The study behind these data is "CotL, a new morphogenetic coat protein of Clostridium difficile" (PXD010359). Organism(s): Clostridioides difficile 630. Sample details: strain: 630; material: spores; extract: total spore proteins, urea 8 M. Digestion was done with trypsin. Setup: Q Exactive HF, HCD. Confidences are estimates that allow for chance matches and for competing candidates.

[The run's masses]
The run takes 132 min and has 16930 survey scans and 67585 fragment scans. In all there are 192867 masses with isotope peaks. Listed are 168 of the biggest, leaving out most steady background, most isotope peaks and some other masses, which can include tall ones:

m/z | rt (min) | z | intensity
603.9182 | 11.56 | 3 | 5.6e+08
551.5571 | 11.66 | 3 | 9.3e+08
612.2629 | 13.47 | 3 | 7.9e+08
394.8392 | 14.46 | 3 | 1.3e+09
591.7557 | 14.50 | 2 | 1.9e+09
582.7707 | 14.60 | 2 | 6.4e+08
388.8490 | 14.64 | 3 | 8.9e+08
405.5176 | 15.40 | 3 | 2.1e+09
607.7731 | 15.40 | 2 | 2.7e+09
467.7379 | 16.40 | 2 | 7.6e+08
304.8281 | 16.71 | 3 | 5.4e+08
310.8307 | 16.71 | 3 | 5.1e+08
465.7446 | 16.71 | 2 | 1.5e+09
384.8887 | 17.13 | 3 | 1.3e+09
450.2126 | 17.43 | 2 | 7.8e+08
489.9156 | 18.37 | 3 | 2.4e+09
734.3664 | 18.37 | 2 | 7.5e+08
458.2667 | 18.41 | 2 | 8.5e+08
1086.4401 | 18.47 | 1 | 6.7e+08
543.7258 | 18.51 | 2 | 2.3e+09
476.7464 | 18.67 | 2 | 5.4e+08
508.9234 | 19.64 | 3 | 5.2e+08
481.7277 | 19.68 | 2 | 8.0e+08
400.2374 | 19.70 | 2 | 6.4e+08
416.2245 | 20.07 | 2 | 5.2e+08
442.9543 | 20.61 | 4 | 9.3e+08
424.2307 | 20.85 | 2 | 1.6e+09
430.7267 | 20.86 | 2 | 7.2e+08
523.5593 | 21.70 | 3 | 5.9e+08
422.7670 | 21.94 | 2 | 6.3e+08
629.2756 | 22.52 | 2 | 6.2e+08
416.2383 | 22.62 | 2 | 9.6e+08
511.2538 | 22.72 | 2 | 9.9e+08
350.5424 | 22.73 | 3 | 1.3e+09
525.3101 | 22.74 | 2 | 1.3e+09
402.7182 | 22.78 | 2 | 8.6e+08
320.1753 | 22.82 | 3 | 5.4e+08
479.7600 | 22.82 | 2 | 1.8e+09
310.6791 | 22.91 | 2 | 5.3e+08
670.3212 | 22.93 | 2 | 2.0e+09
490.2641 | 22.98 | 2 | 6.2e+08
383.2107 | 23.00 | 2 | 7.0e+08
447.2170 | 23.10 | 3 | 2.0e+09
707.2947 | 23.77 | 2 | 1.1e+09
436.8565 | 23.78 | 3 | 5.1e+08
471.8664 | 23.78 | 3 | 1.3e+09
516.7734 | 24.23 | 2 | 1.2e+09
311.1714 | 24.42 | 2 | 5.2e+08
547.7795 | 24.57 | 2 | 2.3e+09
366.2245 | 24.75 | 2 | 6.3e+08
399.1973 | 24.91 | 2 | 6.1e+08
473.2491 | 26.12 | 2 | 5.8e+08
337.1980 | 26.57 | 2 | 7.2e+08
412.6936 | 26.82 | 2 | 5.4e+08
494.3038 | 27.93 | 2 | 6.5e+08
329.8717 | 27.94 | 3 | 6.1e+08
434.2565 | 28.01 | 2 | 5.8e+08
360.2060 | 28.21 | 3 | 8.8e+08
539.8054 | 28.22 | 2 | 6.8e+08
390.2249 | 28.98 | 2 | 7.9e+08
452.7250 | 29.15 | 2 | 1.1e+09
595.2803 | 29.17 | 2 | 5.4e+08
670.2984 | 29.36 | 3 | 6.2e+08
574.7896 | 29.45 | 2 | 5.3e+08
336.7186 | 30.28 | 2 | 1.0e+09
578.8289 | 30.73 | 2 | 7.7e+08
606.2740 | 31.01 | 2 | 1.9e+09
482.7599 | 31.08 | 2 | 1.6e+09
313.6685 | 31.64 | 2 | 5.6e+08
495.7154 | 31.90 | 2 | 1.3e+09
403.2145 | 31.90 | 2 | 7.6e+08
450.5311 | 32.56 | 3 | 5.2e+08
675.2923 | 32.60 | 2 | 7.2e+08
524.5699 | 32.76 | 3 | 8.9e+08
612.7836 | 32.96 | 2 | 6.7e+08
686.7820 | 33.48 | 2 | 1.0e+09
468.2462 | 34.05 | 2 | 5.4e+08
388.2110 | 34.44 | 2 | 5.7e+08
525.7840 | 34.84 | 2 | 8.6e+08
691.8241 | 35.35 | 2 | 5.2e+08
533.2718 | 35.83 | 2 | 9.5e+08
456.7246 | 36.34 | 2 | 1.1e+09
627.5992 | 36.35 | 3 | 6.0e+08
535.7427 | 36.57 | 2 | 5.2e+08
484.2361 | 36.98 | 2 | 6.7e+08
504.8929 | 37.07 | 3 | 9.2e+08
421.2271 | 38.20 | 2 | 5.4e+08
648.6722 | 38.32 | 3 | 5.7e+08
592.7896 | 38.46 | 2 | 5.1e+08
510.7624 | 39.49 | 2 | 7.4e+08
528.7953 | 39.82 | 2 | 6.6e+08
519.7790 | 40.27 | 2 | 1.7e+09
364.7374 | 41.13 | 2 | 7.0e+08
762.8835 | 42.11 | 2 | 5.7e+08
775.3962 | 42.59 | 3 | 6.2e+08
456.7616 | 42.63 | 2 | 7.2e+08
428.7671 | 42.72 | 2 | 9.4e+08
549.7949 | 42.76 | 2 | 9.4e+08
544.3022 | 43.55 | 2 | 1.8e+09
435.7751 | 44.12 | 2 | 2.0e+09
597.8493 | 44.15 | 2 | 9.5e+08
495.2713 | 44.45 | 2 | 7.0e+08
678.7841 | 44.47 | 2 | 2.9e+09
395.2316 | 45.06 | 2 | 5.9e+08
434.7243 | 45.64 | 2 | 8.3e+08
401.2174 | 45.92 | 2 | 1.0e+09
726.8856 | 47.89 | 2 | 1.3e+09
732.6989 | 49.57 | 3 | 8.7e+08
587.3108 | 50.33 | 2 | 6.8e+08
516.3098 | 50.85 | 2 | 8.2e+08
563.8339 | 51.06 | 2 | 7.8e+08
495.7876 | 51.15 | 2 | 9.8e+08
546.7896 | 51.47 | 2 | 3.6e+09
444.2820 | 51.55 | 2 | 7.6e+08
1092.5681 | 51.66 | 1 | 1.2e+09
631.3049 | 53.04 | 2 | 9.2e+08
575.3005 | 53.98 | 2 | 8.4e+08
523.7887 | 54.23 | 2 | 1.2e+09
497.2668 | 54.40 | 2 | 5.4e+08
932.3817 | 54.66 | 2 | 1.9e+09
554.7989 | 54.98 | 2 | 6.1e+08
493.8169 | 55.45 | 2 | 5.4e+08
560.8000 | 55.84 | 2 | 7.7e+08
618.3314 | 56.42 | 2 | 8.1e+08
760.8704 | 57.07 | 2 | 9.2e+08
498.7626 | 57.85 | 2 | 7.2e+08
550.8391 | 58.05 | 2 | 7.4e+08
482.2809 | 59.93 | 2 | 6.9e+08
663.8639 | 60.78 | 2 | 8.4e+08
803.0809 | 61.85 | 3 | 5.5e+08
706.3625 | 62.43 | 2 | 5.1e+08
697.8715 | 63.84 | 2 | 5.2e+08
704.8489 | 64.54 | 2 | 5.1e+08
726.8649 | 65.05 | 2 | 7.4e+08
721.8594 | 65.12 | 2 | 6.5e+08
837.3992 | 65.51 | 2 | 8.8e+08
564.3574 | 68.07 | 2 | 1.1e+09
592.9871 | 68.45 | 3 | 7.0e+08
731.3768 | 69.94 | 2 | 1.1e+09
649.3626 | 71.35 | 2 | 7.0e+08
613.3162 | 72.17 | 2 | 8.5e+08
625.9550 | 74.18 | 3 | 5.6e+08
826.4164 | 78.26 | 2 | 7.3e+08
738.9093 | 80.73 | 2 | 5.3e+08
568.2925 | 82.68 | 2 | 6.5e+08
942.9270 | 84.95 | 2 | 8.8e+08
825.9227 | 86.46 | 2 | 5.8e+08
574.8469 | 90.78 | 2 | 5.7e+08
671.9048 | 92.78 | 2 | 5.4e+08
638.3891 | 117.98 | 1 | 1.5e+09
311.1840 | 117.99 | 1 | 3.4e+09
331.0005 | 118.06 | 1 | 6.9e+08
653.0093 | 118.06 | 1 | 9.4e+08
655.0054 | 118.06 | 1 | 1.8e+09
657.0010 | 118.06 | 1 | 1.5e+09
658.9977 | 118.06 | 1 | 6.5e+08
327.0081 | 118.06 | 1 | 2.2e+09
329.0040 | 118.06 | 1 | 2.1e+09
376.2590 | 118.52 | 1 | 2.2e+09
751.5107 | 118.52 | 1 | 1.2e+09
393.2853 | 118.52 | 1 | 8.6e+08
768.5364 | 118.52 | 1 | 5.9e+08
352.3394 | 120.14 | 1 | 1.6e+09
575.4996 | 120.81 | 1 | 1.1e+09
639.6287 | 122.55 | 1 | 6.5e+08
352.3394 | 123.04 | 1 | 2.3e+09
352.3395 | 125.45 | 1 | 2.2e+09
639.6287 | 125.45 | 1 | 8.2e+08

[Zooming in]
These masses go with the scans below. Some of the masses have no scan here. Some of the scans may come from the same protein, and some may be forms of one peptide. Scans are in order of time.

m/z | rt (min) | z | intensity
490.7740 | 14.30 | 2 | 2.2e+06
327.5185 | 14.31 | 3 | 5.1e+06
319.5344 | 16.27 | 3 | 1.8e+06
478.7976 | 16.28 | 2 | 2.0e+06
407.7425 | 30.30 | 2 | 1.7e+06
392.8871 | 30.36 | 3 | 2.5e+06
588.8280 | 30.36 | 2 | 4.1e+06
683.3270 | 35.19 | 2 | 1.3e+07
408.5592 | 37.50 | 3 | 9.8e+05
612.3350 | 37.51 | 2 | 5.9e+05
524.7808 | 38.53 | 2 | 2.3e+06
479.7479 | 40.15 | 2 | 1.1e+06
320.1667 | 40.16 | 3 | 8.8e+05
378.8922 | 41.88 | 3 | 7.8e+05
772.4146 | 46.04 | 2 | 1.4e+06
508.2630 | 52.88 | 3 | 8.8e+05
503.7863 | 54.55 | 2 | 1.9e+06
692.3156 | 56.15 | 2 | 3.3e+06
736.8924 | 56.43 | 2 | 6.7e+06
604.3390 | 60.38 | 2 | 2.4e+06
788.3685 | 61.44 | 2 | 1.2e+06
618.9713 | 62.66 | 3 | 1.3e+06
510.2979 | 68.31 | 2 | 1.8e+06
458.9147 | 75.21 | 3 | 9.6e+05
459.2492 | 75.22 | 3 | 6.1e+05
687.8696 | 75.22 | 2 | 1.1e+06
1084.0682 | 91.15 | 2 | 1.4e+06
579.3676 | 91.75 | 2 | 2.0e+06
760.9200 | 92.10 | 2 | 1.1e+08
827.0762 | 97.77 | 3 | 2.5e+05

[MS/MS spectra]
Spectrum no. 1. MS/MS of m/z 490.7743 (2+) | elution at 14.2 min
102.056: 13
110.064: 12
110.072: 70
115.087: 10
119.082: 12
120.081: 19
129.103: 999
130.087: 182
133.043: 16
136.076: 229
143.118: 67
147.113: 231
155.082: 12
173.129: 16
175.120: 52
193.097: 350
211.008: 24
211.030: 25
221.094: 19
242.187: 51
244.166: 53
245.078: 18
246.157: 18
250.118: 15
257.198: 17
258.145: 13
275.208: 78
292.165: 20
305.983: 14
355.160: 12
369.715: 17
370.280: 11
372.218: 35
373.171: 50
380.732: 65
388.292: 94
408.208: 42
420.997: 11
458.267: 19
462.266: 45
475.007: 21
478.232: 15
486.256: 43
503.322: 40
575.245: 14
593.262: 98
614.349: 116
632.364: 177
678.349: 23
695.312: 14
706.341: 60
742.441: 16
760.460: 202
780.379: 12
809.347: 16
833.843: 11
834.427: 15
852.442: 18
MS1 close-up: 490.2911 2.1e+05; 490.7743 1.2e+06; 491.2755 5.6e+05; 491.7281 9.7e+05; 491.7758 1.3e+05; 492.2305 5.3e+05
Proposed sequence: GYKEDLKK
Est. probability: 0.99
What each peak is: 102.06 Imm-E | 129.10 y1-H2O | 130.09 y1-NH3 | 136.08 Imm-Y | 147.11 y1 | 193.10 a2 | 221.09 b2 | 242.19 int LK | 245.08 int ED | 257.20 y2-H2O | 258.15 int KE | 275.21 y2 | 292.17 int YK | 355.16 int KED-H2O | 370.28 y3-H2O | 372.22 y6-NH3 2+ | 373.17 int KED | 380.73 y6 2+ | 388.29 y3 | 462.27 y7 2+ | 478.23 b4 | 486.26 int KEDL | 503.32 y4 | 575.25 b5-H2O | 593.26 b5 | 614.35 y5-H2O | 632.36 y5 | 678.35 a6 | 706.34 b6 | 742.44 y6-H2O | 760.46 y6 | 834.43 b7

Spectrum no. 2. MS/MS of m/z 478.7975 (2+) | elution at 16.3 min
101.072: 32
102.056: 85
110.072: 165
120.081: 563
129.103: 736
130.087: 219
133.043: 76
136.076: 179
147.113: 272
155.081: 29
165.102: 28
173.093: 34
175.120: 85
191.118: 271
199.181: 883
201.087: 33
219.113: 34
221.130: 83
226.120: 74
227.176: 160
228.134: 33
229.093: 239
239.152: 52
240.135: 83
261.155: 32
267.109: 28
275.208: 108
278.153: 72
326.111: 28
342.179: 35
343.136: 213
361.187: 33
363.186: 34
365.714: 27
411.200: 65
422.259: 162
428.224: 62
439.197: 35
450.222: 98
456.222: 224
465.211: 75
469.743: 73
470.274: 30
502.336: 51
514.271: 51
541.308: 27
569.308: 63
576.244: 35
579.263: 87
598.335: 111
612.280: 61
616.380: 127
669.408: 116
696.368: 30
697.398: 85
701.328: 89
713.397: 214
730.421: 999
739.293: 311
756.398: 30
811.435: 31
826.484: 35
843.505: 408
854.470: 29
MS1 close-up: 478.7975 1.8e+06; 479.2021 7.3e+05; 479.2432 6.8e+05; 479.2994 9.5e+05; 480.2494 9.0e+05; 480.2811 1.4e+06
Proposed sequence: IINNNIKK
Est. probability: 0.99
What each peak is: 129.10 y1-H2O | 130.09 y1-NH3 | 147.11 y1 | 199.18 a2 | 227.18 b2 | 228.13 int IN | 229.09 int NN | 275.21 y2 | 342.18 int INN | 343.14 int NNN | 365.71 y6 2+ | 422.26 y7 2+ | 456.22 int INNN | 502.34 y4 | 569.31 b5 | 616.38 y5 | 713.40 y6-NH3 | 730.42 y6 | 826.48 y7-NH3 | 843.51 y7
Likely also present: RALEAGVNK/2 at m/z 479.28, with 261.16 y2 | 470.27 b4 | 541.31 b5 | 598.34 b6 | 697.40 b7

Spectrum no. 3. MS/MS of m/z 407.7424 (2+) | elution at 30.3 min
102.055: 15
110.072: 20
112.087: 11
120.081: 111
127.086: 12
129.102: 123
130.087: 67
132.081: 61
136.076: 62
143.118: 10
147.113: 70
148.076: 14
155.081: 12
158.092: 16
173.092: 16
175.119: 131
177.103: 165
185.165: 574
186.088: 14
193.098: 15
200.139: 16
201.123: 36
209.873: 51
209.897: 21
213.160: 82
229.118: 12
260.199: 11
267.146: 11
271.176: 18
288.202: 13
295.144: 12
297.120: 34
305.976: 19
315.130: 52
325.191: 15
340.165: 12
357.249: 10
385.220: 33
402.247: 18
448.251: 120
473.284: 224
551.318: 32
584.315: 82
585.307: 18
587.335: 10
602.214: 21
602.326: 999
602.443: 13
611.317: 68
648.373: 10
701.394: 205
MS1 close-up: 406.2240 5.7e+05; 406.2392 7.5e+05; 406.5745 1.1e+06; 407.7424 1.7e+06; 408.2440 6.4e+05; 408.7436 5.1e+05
Proposed sequence: LVEANLR
Est. probability: 0.99
What each peak is: 102.06 Imm-E | 112.09 Imm-R-NH3 | 158.09 y1-NH3 | 175.12 y1 | 185.17 a2 | 186.09 int AN | 201.12 int VE-CO | 213.16 b2 | 229.12 int VE | 271.18 y2-NH3 | 288.20 y2 | 297.12 int EAN-H2O | 315.13 int EAN | 385.22 y3-NH3 | 402.25 y3 | 473.28 y4 | 584.32 y5-H2O | 602.33 y5 | 701.39 y6

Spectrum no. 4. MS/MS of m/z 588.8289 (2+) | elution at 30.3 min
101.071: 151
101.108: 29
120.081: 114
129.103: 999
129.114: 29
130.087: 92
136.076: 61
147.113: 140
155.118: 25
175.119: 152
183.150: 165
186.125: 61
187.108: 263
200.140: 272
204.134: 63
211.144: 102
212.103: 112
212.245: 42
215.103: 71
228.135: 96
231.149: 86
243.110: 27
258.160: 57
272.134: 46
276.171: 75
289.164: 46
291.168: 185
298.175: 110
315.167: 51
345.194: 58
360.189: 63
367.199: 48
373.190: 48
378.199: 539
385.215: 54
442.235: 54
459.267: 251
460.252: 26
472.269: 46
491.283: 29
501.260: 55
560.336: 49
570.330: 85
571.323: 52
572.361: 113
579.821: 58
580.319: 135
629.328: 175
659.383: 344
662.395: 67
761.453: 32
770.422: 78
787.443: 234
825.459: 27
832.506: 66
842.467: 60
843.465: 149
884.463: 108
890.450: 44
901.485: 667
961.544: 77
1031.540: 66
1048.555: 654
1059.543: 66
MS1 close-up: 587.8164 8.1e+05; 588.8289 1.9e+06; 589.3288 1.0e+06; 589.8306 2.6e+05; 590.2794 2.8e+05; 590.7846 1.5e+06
Proposed sequence: KFNQSIGLNR
Est. probability: 0.99
What each peak is: 101.07 Imm-Q | 101.11 a1 | 120.08 Imm-F | 129.11 Imm-R | 175.12 y1 | 200.14 int LN-CO | 228.14 int LN | 243.11 int NQ | 258.16 b2-H2O | 272.13 y2-NH3 | 276.17 b2 | 289.16 y2 | 373.19 b3-NH3 | 459.27 y4 | 579.82 precursor-H2O 2+ | 580.32 precursor-NH3 2+ | 659.38 y6 | 770.42 y7-NH3 | 787.44 y7 | 884.46 y8-NH3 | 901.49 y8 | 1048.56 y9

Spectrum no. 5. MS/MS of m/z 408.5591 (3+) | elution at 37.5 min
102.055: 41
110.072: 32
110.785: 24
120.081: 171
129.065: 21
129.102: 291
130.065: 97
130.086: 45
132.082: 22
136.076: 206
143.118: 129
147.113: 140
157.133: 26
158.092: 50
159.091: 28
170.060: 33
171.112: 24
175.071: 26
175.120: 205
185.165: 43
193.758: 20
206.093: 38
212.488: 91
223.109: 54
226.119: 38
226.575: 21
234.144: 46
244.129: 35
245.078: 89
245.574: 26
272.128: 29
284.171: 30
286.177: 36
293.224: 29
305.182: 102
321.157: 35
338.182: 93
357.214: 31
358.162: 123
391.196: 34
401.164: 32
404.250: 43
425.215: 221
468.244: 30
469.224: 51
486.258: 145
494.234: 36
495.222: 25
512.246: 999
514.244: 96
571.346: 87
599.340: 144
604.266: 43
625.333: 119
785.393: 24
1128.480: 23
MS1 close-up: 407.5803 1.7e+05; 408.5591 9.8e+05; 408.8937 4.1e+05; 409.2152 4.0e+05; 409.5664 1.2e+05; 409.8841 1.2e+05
Proposed sequence: IKDELISSYR
Est. probability: 0.98
What each peak is: 102.06 Imm-E | 136.08 Imm-Y | 158.09 y1-NH3 | 175.07 int SS | 175.12 y1 | 244.13 int KD | 245.08 int DE | 321.16 y2-NH3 | 338.18 y2 | 357.21 b3 | 358.16 int DEL | 425.22 y3 | 468.24 b4-H2O | 486.26 b4 | 494.23 y4-H2O | 495.22 y4-NH3 | 512.25 y4 | 571.35 a5 | 599.34 b5 | 625.33 y5

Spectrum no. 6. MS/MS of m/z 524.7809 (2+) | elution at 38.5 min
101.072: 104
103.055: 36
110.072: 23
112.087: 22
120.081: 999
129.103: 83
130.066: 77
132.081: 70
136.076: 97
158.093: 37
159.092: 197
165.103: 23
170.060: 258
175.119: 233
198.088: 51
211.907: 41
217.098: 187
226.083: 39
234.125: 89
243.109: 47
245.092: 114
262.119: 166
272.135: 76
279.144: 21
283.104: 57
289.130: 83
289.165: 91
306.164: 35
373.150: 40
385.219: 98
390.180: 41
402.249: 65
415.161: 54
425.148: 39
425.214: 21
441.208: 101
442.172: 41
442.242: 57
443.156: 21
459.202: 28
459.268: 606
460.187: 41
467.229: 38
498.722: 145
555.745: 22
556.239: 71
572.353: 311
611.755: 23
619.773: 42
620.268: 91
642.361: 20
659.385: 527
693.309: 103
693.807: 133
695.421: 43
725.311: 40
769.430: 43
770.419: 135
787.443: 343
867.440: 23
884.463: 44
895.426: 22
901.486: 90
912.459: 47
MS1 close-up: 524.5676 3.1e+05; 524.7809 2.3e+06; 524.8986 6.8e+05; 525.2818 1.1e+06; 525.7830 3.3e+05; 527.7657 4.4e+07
Compared with scan 4, this peptide measures about 128.10 Da lighter. Recurring here: scan 4's y1, y2, y4, y6, y7 and y8.
Proposed sequence: FNQSIGLNR
Est. probability: 0.99
What each peak is: 101.07 Imm-Q | 112.09 Imm-R-NH3 | 120.08 Imm-F | 158.09 y1-NH3 | 175.12 y1 | 234.13 a2 | 243.11 int NQ | 245.09 b2-NH3 | 262.12 b2 | 272.14 y2-NH3 | 289.17 y2 | 373.15 b3-NH3 | 385.22 y3-NH3 | 390.18 b3 | 402.25 y3 | 442.24 y4-NH3 | 459.20 b4-H2O | 459.27 y4 | 460.19 b4-NH3 | 572.35 y5 | 642.36 y6-NH3 | 659.39 y6 | 769.43 y7-H2O | 770.42 y7-NH3 | 787.44 y7 | 884.46 y8-NH3 | 901.49 y8

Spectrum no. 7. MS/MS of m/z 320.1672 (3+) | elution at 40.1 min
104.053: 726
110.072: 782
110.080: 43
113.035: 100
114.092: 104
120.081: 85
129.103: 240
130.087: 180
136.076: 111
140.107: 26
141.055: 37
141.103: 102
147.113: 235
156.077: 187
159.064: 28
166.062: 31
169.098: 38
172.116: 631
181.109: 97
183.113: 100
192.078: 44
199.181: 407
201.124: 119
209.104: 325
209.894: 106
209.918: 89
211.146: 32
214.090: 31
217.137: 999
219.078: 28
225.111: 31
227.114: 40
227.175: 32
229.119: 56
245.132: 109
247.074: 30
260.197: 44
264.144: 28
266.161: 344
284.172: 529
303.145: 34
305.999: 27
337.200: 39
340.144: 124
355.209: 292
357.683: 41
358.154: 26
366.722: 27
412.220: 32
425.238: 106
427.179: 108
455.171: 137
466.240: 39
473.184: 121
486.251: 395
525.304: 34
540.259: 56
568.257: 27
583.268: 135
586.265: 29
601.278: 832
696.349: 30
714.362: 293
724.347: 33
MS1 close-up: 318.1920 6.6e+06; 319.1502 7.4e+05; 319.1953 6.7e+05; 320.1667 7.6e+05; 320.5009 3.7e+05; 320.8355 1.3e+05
Proposed sequence: MILDMAHK
Est. probability: 0.99
What each peak is: 104.05 Imm-M | 110.07 Imm-H | 129.10 y1-H2O | 130.09 y1-NH3 | 147.11 y1 | 181.11 int AH-CO | 199.18 int IL-CO | 201.12 int LD-CO | 209.10 int AH | 217.14 a2 | 227.18 int IL | 229.12 int LD | 245.13 b2 | 247.07 int DM | 266.16 y2-H2O | 284.17 y2 | 337.20 y3-H2O | 340.14 int MAH | 355.21 y3 | 357.68 y6 2+ | 455.17 int DMAH | 486.25 y4 | 583.27 y5-H2O | 601.28 y5 | 696.35 y6-H2O | 714.36 y6

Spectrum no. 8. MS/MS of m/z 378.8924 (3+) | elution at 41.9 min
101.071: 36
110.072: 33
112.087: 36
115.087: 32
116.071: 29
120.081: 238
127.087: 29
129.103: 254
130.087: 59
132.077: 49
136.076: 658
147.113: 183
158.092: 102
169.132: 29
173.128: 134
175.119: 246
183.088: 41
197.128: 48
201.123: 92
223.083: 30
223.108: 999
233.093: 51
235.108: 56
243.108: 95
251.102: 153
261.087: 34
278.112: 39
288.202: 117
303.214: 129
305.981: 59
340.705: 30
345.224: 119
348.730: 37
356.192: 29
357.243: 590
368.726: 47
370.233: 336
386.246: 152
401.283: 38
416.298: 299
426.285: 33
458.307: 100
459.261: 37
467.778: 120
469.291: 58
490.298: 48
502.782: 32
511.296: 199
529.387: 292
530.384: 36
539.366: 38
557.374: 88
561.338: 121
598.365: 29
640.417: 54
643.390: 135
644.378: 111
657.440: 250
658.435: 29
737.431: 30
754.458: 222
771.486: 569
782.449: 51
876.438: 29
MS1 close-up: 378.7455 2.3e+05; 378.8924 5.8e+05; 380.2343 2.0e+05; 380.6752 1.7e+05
Proposed sequence: LSYNQILRK
Est. probability: 0.99
What each peak is: 101.07 Imm-Q | 112.09 Imm-R-NH3 | 129.10 y1-H2O | 130.09 y1-NH3 | 136.08 Imm-Y | 147.11 y1 | 173.13 a2 | 201.12 b2 | 223.11 int SY-CO | 233.09 int SY-H2O | 243.11 int NQ | 251.10 int SY | 278.11 int YN | 303.21 y2 | 356.19 int NQI | 386.25 y6 2+ | 416.30 y3 | 459.26 y7-NH3 2+ | 467.78 y7 2+ | 502.78 y8-NH3 2+ | 511.30 y8 2+ | 529.39 y4 | 640.42 y5-NH3 | 657.44 y5 | 754.46 y6-NH3 | 771.49 y6

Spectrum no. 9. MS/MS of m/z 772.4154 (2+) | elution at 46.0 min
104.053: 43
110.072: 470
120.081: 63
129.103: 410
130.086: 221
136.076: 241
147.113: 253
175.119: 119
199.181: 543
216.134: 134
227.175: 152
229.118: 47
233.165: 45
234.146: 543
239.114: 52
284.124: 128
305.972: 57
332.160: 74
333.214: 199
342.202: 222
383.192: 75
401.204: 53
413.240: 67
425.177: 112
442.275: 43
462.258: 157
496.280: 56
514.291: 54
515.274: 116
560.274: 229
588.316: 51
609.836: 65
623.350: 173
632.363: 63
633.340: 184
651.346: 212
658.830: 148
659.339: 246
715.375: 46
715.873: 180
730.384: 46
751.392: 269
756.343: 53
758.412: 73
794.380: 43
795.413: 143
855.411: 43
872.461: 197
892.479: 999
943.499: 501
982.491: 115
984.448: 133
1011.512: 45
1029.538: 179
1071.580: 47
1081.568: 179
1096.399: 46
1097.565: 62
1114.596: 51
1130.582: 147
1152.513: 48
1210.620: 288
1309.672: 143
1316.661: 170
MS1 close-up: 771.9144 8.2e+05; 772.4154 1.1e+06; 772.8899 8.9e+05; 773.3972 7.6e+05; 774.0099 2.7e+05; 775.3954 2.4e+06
Proposed sequence: IIDATHPYAVEVSK via the M+1 peak
Est. probability: 0.99
What each peak is: 110.07 Imm-H | 129.10 y1-H2O | 130.09 y1-NH3 | 136.08 Imm-Y | 147.11 y1 | 199.18 a2 | 216.13 y2-H2O | 227.18 b2 | 229.12 int ID | 234.15 y2 | 239.11 int TH | 332.16 int PYA | 333.21 y3 | 342.20 b3 | 401.20 int IDAT | 413.24 b4 | 425.18 int DATH | 462.26 y4 | 496.28 b5-H2O | 514.29 b5 | 515.27 y9 2+ | 560.27 int PYAVE | 623.35 a6 | 632.36 y6 | 633.34 b6-H2O | 651.35 b6 | 658.83 y12 2+ | 659.34 int PYAVEV | 715.38 y13 2+ | 715.87 y13 2+ iso1 | 730.38 b7-H2O | 795.41 y7 | 892.48 y8 | 982.49 b9 | 1011.51 y9-H2O | 1029.54 y9 | 1081.57 b10 | 1130.58 y10 | 1210.62 b11 | 1309.67 b12 | 1316.66 y12

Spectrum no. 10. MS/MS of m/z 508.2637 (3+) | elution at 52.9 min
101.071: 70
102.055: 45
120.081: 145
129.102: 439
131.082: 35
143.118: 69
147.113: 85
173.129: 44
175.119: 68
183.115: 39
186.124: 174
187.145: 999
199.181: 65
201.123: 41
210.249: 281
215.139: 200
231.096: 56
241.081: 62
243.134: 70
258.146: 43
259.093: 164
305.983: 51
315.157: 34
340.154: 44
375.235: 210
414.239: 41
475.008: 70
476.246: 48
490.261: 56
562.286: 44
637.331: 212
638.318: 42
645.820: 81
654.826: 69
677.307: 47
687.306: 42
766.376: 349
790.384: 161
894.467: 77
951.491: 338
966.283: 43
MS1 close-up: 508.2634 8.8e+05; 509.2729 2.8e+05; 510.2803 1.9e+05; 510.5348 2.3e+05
Proposed sequence: TLEEVGKEFDVTR
Est. probability: 0.99
What each peak is: 102.06 Imm-E | 120.08 Imm-F | 173.13 int VT-CO | 175.12 y1 | 183.12 int VT-H2O | 186.12 int GK | 187.15 a2 | 201.12 int VT | 215.14 b2 | 231.10 int EE-CO | 241.08 int EE-H2O | 243.13 int LE | 258.15 int KE | 259.09 int EE | 375.24 y3 | 476.25 y8 2+ | 490.26 y4 | 637.33 y5 | 645.82 y11-H2O 2+ | 654.83 y11 2+ | 766.38 y6 | 894.47 y7 | 951.49 y8

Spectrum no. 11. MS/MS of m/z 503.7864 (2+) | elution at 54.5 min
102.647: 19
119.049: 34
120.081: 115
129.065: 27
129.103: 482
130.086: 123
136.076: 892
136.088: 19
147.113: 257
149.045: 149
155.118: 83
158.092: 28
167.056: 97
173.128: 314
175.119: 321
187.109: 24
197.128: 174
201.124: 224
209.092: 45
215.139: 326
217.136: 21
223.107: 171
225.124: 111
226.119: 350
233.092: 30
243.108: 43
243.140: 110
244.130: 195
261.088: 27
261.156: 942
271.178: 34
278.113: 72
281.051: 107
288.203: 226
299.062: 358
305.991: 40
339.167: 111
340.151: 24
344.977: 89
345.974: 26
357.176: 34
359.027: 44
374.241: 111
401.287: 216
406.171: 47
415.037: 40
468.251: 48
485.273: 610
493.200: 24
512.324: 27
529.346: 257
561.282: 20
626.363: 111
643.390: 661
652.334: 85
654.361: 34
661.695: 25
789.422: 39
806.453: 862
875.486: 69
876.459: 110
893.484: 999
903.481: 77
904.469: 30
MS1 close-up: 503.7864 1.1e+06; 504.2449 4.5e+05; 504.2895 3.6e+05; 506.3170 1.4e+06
Compared with scan 8, the neutral mass is about 128.10 Da lighter. Recurring here: that scan's b2. Shifted by that mass: that scan's y2 to 175.12 (y1 here), y3 to 288.20 (y2 here), y4 to 401.29 (y3 here), y5 to 529.35 (y4 here), y6 to 643.39 (y5 here).
Proposed sequence: LSYNQILR
Est. probability: 0.99
What each peak is: 136.08 Imm-Y | 158.09 y1-NH3 | 173.13 a2 | 175.12 y1 | 201.12 b2 | 243.11 int NQ | 271.18 y2-NH3 | 278.11 int YN | 288.20 y2 | 401.29 y3 | 406.17 int YNQ | 512.32 y4-NH3 | 529.35 y4 | 626.36 y5-NH3 | 643.39 y5 | 789.42 y6-NH3 | 806.45 y6 | 876.46 y7-NH3 | 893.48 y7

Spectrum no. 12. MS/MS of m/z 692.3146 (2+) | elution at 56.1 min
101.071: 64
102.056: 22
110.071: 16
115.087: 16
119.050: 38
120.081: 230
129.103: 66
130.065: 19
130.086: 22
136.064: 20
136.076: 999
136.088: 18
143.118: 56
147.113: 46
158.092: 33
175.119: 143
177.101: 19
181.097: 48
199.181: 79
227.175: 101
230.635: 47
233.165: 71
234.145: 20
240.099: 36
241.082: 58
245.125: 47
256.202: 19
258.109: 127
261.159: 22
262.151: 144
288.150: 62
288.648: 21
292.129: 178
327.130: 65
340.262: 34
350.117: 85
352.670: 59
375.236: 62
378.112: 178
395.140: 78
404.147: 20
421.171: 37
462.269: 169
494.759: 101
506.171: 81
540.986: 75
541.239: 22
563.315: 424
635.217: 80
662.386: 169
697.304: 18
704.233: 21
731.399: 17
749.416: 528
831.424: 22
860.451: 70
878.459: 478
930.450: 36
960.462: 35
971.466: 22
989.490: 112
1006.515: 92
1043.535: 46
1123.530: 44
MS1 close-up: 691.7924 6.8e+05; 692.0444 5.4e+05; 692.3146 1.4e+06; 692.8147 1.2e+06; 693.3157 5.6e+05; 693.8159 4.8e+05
Proposed sequence: C(+39.99)AYQESVTSISR
Est. probability: 0.70
Other candidates: anything else (confidence 0.30)
What each peak is: 101.07 Imm-Q | 102.06 Imm-E | 136.08 Imm-Y | 158.09 y1-NH3 | 175.12 y1 | 240.10 int QE-H2O | 245.13 y2-NH3 | 258.11 int QE | 262.15 y2 | 292.13 int YQ | 350.12 a3 | 375.24 y3 | 378.11 b3 | 421.17 int YQE | 462.27 y4 | 494.76 y9-H2O 2+ | 506.17 b4 | 563.32 y5 | 635.22 b5 | 662.39 y6 | 704.23 b6-H2O | 731.40 y7-H2O | 749.42 y7 | 860.45 y8-H2O | 878.46 y8 | 989.49 y9-NH3 | 1006.52 y9

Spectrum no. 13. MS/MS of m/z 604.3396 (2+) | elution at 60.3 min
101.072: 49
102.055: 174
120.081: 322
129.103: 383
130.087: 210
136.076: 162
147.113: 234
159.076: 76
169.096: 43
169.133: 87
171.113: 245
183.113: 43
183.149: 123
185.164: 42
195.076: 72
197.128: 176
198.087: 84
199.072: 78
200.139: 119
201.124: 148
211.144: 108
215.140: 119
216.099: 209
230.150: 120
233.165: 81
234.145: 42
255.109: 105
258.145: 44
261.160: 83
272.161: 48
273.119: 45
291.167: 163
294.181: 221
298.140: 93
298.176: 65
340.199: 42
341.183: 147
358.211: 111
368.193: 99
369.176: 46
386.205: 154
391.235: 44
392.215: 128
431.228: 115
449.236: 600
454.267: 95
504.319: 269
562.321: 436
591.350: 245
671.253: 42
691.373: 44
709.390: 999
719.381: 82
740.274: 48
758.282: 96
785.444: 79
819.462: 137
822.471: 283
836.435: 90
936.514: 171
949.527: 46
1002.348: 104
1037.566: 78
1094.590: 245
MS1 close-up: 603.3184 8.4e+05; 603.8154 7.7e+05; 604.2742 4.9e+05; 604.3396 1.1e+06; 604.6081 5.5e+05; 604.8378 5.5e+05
Proposed sequence: IGTNIFIGTGSK
Est. probability: 0.99
What each peak is: 120.08 Imm-F | 129.10 y1-H2O | 130.09 y1-NH3 | 147.11 y1 | 159.08 int GT | 171.11 b2 | 198.09 int TN-H2O | 216.10 int TN | 233.17 int IF-CO | 234.15 y2 | 255.11 int GTN-H2O | 261.16 int IF | 272.16 b3 | 273.12 int GTN | 291.17 y3 | 358.21 a4 | 368.19 b4-H2O | 369.18 b4-NH3 | 386.21 b4 | 392.22 y4 | 431.23 y5-H2O | 449.24 y5 | 562.32 y6 | 691.37 y7-H2O | 709.39 y7 | 822.47 y8 | 936.51 y9 | 1037.57 y10 | 1094.59 y11

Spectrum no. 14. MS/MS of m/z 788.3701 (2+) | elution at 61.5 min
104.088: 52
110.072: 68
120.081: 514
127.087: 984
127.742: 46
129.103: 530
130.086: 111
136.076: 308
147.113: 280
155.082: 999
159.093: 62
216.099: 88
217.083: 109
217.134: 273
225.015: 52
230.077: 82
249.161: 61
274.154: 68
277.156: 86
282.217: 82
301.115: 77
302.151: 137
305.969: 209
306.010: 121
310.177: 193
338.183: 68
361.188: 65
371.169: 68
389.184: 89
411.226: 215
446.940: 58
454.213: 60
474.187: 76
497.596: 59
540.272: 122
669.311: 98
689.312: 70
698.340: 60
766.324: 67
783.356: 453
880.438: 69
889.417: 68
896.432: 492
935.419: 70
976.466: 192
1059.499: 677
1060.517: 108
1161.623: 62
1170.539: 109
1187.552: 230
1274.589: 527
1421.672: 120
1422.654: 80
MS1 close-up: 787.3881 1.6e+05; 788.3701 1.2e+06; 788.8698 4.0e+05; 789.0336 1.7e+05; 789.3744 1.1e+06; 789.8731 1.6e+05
Proposed sequence: GPFSQYINEETYK
Est. probability: 0.99
What each peak is: 120.08 Imm-F | 127.09 a2 | 129.10 y1-H2O | 130.09 y1-NH3 | 136.08 Imm-Y | 147.11 y1 | 155.08 b2 | 216.10 int SQ | 249.16 int YI-CO | 274.15 a3 | 277.16 int YI | 302.15 b3 | 310.18 y2 | 361.19 a4 | 371.17 b4-H2O | 389.18 b4 | 411.23 y3 | 474.19 int NEET | 540.27 y4 | 669.31 y5 | 766.32 y6-NH3 | 783.36 y6 | 889.42 b8-H2O | 896.43 y7 | 1059.50 y8 | 1170.54 y9-NH3 | 1187.55 y9 | 1274.59 y10 | 1421.67 y11

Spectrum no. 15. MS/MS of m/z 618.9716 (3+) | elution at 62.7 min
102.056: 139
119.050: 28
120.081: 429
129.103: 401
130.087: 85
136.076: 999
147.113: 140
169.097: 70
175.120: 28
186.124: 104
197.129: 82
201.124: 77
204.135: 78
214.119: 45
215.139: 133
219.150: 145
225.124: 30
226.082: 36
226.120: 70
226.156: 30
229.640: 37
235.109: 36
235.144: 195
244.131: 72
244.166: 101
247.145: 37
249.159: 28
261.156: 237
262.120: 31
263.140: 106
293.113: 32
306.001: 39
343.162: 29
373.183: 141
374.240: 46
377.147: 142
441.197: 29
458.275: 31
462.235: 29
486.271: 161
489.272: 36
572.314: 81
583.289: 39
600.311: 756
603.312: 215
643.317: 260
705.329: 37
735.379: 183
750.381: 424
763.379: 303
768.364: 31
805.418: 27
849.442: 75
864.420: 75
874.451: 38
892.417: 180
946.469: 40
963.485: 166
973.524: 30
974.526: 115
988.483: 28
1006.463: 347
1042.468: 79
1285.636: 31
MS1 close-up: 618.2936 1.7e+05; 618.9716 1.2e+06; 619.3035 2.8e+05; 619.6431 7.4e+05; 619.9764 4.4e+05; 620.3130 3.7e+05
Proposed sequence: RESINYENVFNDINK
Est. probability: 0.99
What each peak is: 102.06 Imm-E | 120.08 Imm-F | 129.10 y1-H2O | 130.09 y1-NH3 | 136.08 Imm-Y | 147.11 y1 | 186.12 int NV-CO | 201.12 int SI | 214.12 int NV | 219.15 int VF-CO | 244.13 y2-NH3 | 247.15 int VF | 261.16 y2 | 262.12 int FN | 293.11 int YE | 343.16 int ENV | 373.18 b3 | 374.24 y3 | 377.15 int FND | 458.28 a4 | 486.27 b4 | 489.27 y4 | 572.31 a5 | 583.29 b5-NH3 | 600.31 b5 | 603.31 y5 | 735.38 a6 | 750.38 y6 | 763.38 b6 | 849.44 y7 | 864.42 a7 | 892.42 b7 | 946.47 y8-NH3 | 963.49 y8 | 1006.46 b8

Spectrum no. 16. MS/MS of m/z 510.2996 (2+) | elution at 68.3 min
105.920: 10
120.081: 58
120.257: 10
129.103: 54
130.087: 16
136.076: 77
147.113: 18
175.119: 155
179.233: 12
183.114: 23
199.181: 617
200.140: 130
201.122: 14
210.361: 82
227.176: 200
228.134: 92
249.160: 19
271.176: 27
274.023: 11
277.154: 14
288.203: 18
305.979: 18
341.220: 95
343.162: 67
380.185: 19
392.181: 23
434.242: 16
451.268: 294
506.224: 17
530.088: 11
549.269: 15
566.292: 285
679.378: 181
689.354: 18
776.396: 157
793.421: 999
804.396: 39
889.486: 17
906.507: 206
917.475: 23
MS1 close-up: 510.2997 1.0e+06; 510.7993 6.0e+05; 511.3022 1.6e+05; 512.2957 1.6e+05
Proposed sequence: LLNIDYIR
Est. probability: 0.99
What each peak is: 136.08 Imm-Y | 175.12 y1 | 199.18 a2 | 200.14 int LN-CO | 227.18 b2 | 228.13 int LN | 249.16 int YI-CO | 271.18 y2-NH3 | 277.15 int YI | 288.20 y2 | 341.22 b3 | 343.16 int NID | 392.18 int IDY | 434.24 y3-NH3 | 451.27 y3 | 506.22 int NIDY | 549.27 y4-NH3 | 566.29 y4 | 679.38 y5 | 776.40 y6-NH3 | 793.42 y6 | 889.49 y7-NH3 | 906.51 y7

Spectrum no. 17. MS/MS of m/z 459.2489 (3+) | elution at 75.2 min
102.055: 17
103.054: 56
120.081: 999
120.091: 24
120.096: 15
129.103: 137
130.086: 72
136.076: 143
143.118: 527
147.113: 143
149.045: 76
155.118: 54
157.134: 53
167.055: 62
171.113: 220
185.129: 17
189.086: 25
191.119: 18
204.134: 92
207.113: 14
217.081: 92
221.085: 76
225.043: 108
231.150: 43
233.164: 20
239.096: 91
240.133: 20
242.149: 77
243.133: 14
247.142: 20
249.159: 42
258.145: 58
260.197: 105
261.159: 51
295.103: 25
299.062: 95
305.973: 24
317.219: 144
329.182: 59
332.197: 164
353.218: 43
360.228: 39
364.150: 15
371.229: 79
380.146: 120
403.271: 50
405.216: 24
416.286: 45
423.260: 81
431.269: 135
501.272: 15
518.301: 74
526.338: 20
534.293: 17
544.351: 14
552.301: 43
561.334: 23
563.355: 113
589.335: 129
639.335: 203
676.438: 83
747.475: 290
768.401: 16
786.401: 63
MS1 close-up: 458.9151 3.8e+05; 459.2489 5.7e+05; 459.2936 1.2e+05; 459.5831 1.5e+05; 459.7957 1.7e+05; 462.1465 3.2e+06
Proposed sequence: KELFAFSEYLK via the M+1 peak
Est. probability: 0.99
What each peak is: 102.06 Imm-E | 120.08 Imm-F | 129.10 y1-H2O | 130.09 y1-NH3 | 136.08 Imm-Y | 147.11 y1 | 240.13 b2-H2O | 258.15 b2 | 260.20 y2 | 332.20 int LFA | 353.22 b3-H2O | 364.15 int FSE | 371.23 b3 | 380.15 int SEY | 423.26 y3 | 501.27 b4-NH3 | 518.30 b4 | 534.29 y4-H2O | 552.30 y4 | 589.34 b5 | 639.34 y5 | 786.40 y6

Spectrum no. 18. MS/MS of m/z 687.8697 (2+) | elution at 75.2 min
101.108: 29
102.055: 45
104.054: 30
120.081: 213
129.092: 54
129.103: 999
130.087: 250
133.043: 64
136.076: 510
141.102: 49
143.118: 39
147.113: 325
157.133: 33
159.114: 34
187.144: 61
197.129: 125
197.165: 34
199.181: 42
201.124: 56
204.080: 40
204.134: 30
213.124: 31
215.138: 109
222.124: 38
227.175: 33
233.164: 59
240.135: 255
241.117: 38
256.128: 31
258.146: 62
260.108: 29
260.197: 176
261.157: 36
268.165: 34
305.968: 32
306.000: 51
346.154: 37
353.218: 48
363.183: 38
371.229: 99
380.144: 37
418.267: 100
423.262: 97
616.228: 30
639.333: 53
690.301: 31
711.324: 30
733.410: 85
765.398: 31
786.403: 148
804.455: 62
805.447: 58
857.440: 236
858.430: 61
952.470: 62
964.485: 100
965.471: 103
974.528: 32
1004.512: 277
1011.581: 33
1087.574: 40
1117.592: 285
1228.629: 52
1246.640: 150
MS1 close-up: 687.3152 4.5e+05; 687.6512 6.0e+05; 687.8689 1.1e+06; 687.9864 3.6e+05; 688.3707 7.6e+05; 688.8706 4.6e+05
Proposed sequence: KELFAFSEYLK
Est. probability: 0.99
What each peak is: 101.11 a1 | 102.06 Imm-E | 120.08 Imm-F | 129.10 y1-H2O | 130.09 y1-NH3 | 136.08 Imm-Y | 147.11 y1 | 240.14 b2-H2O | 241.12 b2-NH3 | 258.15 b2 | 260.20 y2 | 353.22 b3-H2O | 371.23 b3 | 380.14 int SEY | 423.26 y3 | 639.33 y5 | 786.40 y6 | 857.44 y7 | 952.47 b8 | 1004.51 y8 | 1117.59 y9 | 1228.63 b10 | 1246.64 y10

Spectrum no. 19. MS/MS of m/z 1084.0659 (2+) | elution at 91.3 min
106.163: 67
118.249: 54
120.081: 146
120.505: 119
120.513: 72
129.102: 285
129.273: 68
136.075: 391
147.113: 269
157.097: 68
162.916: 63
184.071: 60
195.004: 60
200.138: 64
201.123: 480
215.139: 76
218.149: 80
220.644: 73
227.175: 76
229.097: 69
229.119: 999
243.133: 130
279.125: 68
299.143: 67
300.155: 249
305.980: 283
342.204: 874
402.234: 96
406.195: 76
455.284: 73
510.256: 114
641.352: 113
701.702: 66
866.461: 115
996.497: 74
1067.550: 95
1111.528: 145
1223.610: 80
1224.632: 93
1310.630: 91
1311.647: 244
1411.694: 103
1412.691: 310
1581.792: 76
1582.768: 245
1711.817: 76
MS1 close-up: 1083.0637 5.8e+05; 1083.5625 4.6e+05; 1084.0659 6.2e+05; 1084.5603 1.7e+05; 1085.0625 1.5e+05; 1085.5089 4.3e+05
Proposed sequence: no confident match

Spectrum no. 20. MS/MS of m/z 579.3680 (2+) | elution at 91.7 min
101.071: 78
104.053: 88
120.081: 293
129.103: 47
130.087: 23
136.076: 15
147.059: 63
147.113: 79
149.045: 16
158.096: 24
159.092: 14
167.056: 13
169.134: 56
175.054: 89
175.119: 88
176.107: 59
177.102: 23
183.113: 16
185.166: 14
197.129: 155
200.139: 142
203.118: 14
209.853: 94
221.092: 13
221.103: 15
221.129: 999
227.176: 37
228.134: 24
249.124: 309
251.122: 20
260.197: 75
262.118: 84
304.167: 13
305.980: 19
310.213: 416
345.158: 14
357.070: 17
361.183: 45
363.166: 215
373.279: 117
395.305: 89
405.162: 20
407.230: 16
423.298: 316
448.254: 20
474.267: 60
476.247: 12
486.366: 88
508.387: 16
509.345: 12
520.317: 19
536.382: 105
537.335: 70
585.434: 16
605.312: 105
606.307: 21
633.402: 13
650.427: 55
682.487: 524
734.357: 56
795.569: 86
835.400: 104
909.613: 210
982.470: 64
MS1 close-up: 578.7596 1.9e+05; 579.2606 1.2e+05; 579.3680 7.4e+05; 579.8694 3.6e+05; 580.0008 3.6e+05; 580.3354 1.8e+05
Proposed sequence: TFNIPVIIIK
Est. probability: 0.99
What each peak is: 120.08 Imm-F | 129.10 y1-H2O | 130.09 y1-NH3 | 147.11 y1 | 169.13 int PV-CO | 197.13 int PV | 200.14 int NI-CO | 221.13 a2 | 227.18 int II | 228.13 int NI | 249.12 b2 | 260.20 y2 | 262.12 int FN | 310.21 int IPV | 345.16 b3-H2O | 363.17 b3 | 373.28 y3 | 423.30 int IPVI | 448.25 a4 | 476.25 b4 | 486.37 y4 | 536.38 int PVIII | 585.43 y5 | 682.49 y6 | 795.57 y7 | 909.61 y8

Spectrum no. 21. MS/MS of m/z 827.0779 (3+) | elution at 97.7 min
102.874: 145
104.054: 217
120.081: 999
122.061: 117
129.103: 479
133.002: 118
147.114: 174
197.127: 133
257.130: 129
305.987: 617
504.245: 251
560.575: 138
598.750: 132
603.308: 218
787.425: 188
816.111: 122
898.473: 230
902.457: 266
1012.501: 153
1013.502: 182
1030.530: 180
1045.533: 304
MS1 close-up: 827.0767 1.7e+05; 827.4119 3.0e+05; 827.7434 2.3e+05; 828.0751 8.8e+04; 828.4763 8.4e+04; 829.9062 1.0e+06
Proposed sequence: KEAEAALNAFMSSVQDALVNNEK
Est. probability: 0.90
What each peak is: 104.05 Imm-M | 120.08 Imm-F | 129.10 y1-H2O | 147.11 y1 | 504.25 y4 | 603.31 y5 | 787.43 y7 | 898.47 b9 | 902.46 y8 | 1012.50 y9-H2O | 1013.50 y9-NH3 | 1030.53 y9 | 1045.53 b10

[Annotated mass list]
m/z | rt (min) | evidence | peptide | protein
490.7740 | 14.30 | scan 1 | GYKEDLKK | Uncharacterized protein (Q18AZ2)
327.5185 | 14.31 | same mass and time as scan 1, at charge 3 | GYKEDLKK | Uncharacterized protein (Q18AZ2)
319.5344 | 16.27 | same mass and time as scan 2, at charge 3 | IINNNIKK | Uncharacterized protein (Q18AZ2)
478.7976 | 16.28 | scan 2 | IINNNIKK | Uncharacterized protein (Q18AZ2)
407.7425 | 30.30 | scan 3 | LVEANLR | sigA1
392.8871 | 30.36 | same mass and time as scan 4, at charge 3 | KFNQSIGLNR | Uncharacterized protein (Q18AZ2)
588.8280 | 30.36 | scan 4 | KFNQSIGLNR | Uncharacterized protein (Q18AZ2)
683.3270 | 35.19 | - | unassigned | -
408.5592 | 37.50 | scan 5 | IKDELISSYR | Uncharacterized protein (Q18AZ2)
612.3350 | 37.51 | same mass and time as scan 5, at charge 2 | IKDELISSYR | Uncharacterized protein (Q18AZ2)
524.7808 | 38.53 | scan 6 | FNQSIGLNR | Uncharacterized protein (Q18AZ2)
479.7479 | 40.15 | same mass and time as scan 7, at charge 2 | MILDMAHK | Uncharacterized protein (Q18AZ2)
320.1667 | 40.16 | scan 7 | MILDMAHK | Uncharacterized protein (Q18AZ2)
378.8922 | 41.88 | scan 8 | LSYNQILRK | Uncharacterized protein (Q18AZ2)
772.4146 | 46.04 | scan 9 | IIDATHPYAVEVSK via the M+1 peak | cbiJ
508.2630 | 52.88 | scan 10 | TLEEVGKEFDVTR | sigA1
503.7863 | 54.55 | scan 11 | LSYNQILR | Uncharacterized protein (Q18AZ2)
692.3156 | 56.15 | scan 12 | C(+39.99)AYQESVTSISR (uncertain) | Uncharacterized protein (Q18AZ2), if the peptide is right
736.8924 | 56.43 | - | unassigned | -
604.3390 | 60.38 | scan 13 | IGTNIFIGTGSK | cbiJ
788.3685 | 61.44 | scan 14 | GPFSQYINEETYK | cbiJ
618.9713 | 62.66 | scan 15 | RESINYENVFNDINK | cbiJ
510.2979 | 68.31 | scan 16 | LLNIDYIR | cbiJ
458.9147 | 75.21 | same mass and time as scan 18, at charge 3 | KELFAFSEYLK | Uncharacterized protein (Q18AZ2)
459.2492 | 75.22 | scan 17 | KELFAFSEYLK via the M+1 peak | Uncharacterized protein (Q18AZ2)
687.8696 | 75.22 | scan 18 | KELFAFSEYLK | Uncharacterized protein (Q18AZ2)
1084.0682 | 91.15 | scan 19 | unassigned | -
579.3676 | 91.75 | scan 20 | TFNIPVIIIK | cbiJ
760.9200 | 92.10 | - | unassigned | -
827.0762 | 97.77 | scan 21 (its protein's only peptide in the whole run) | KEAEAALNAFMSSVQDALVNNEK | hupA (rests on one peptide)

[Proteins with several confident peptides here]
- Scans 1, 2, 4, 5, 6, 7, 8, 11, 17 and 18: 9 peptides of Uncharacterized protein (CD630_11330, Q18AZ2). These scans cover residues 5-20, 42-58, 90-100, 107-115 and 148-157 of its 199 residues. Scan 12 may belong here too.
- Scans 3 and 10: 2 peptides of RNA polymerase sigma factor SigA (sigA1, Q18BX5). These scans cover residues 157-163 and 350-362 of its 390 residues.
- Scans 9, 13, 14, 15, 16 and 20: 6 peptides of Cobalt-precorrin-6A reductase (cbiJ, Q180S1). These scans cover residues 68-81, 89-96, 127-138, 181-193 and 220-244 of its 250 residues.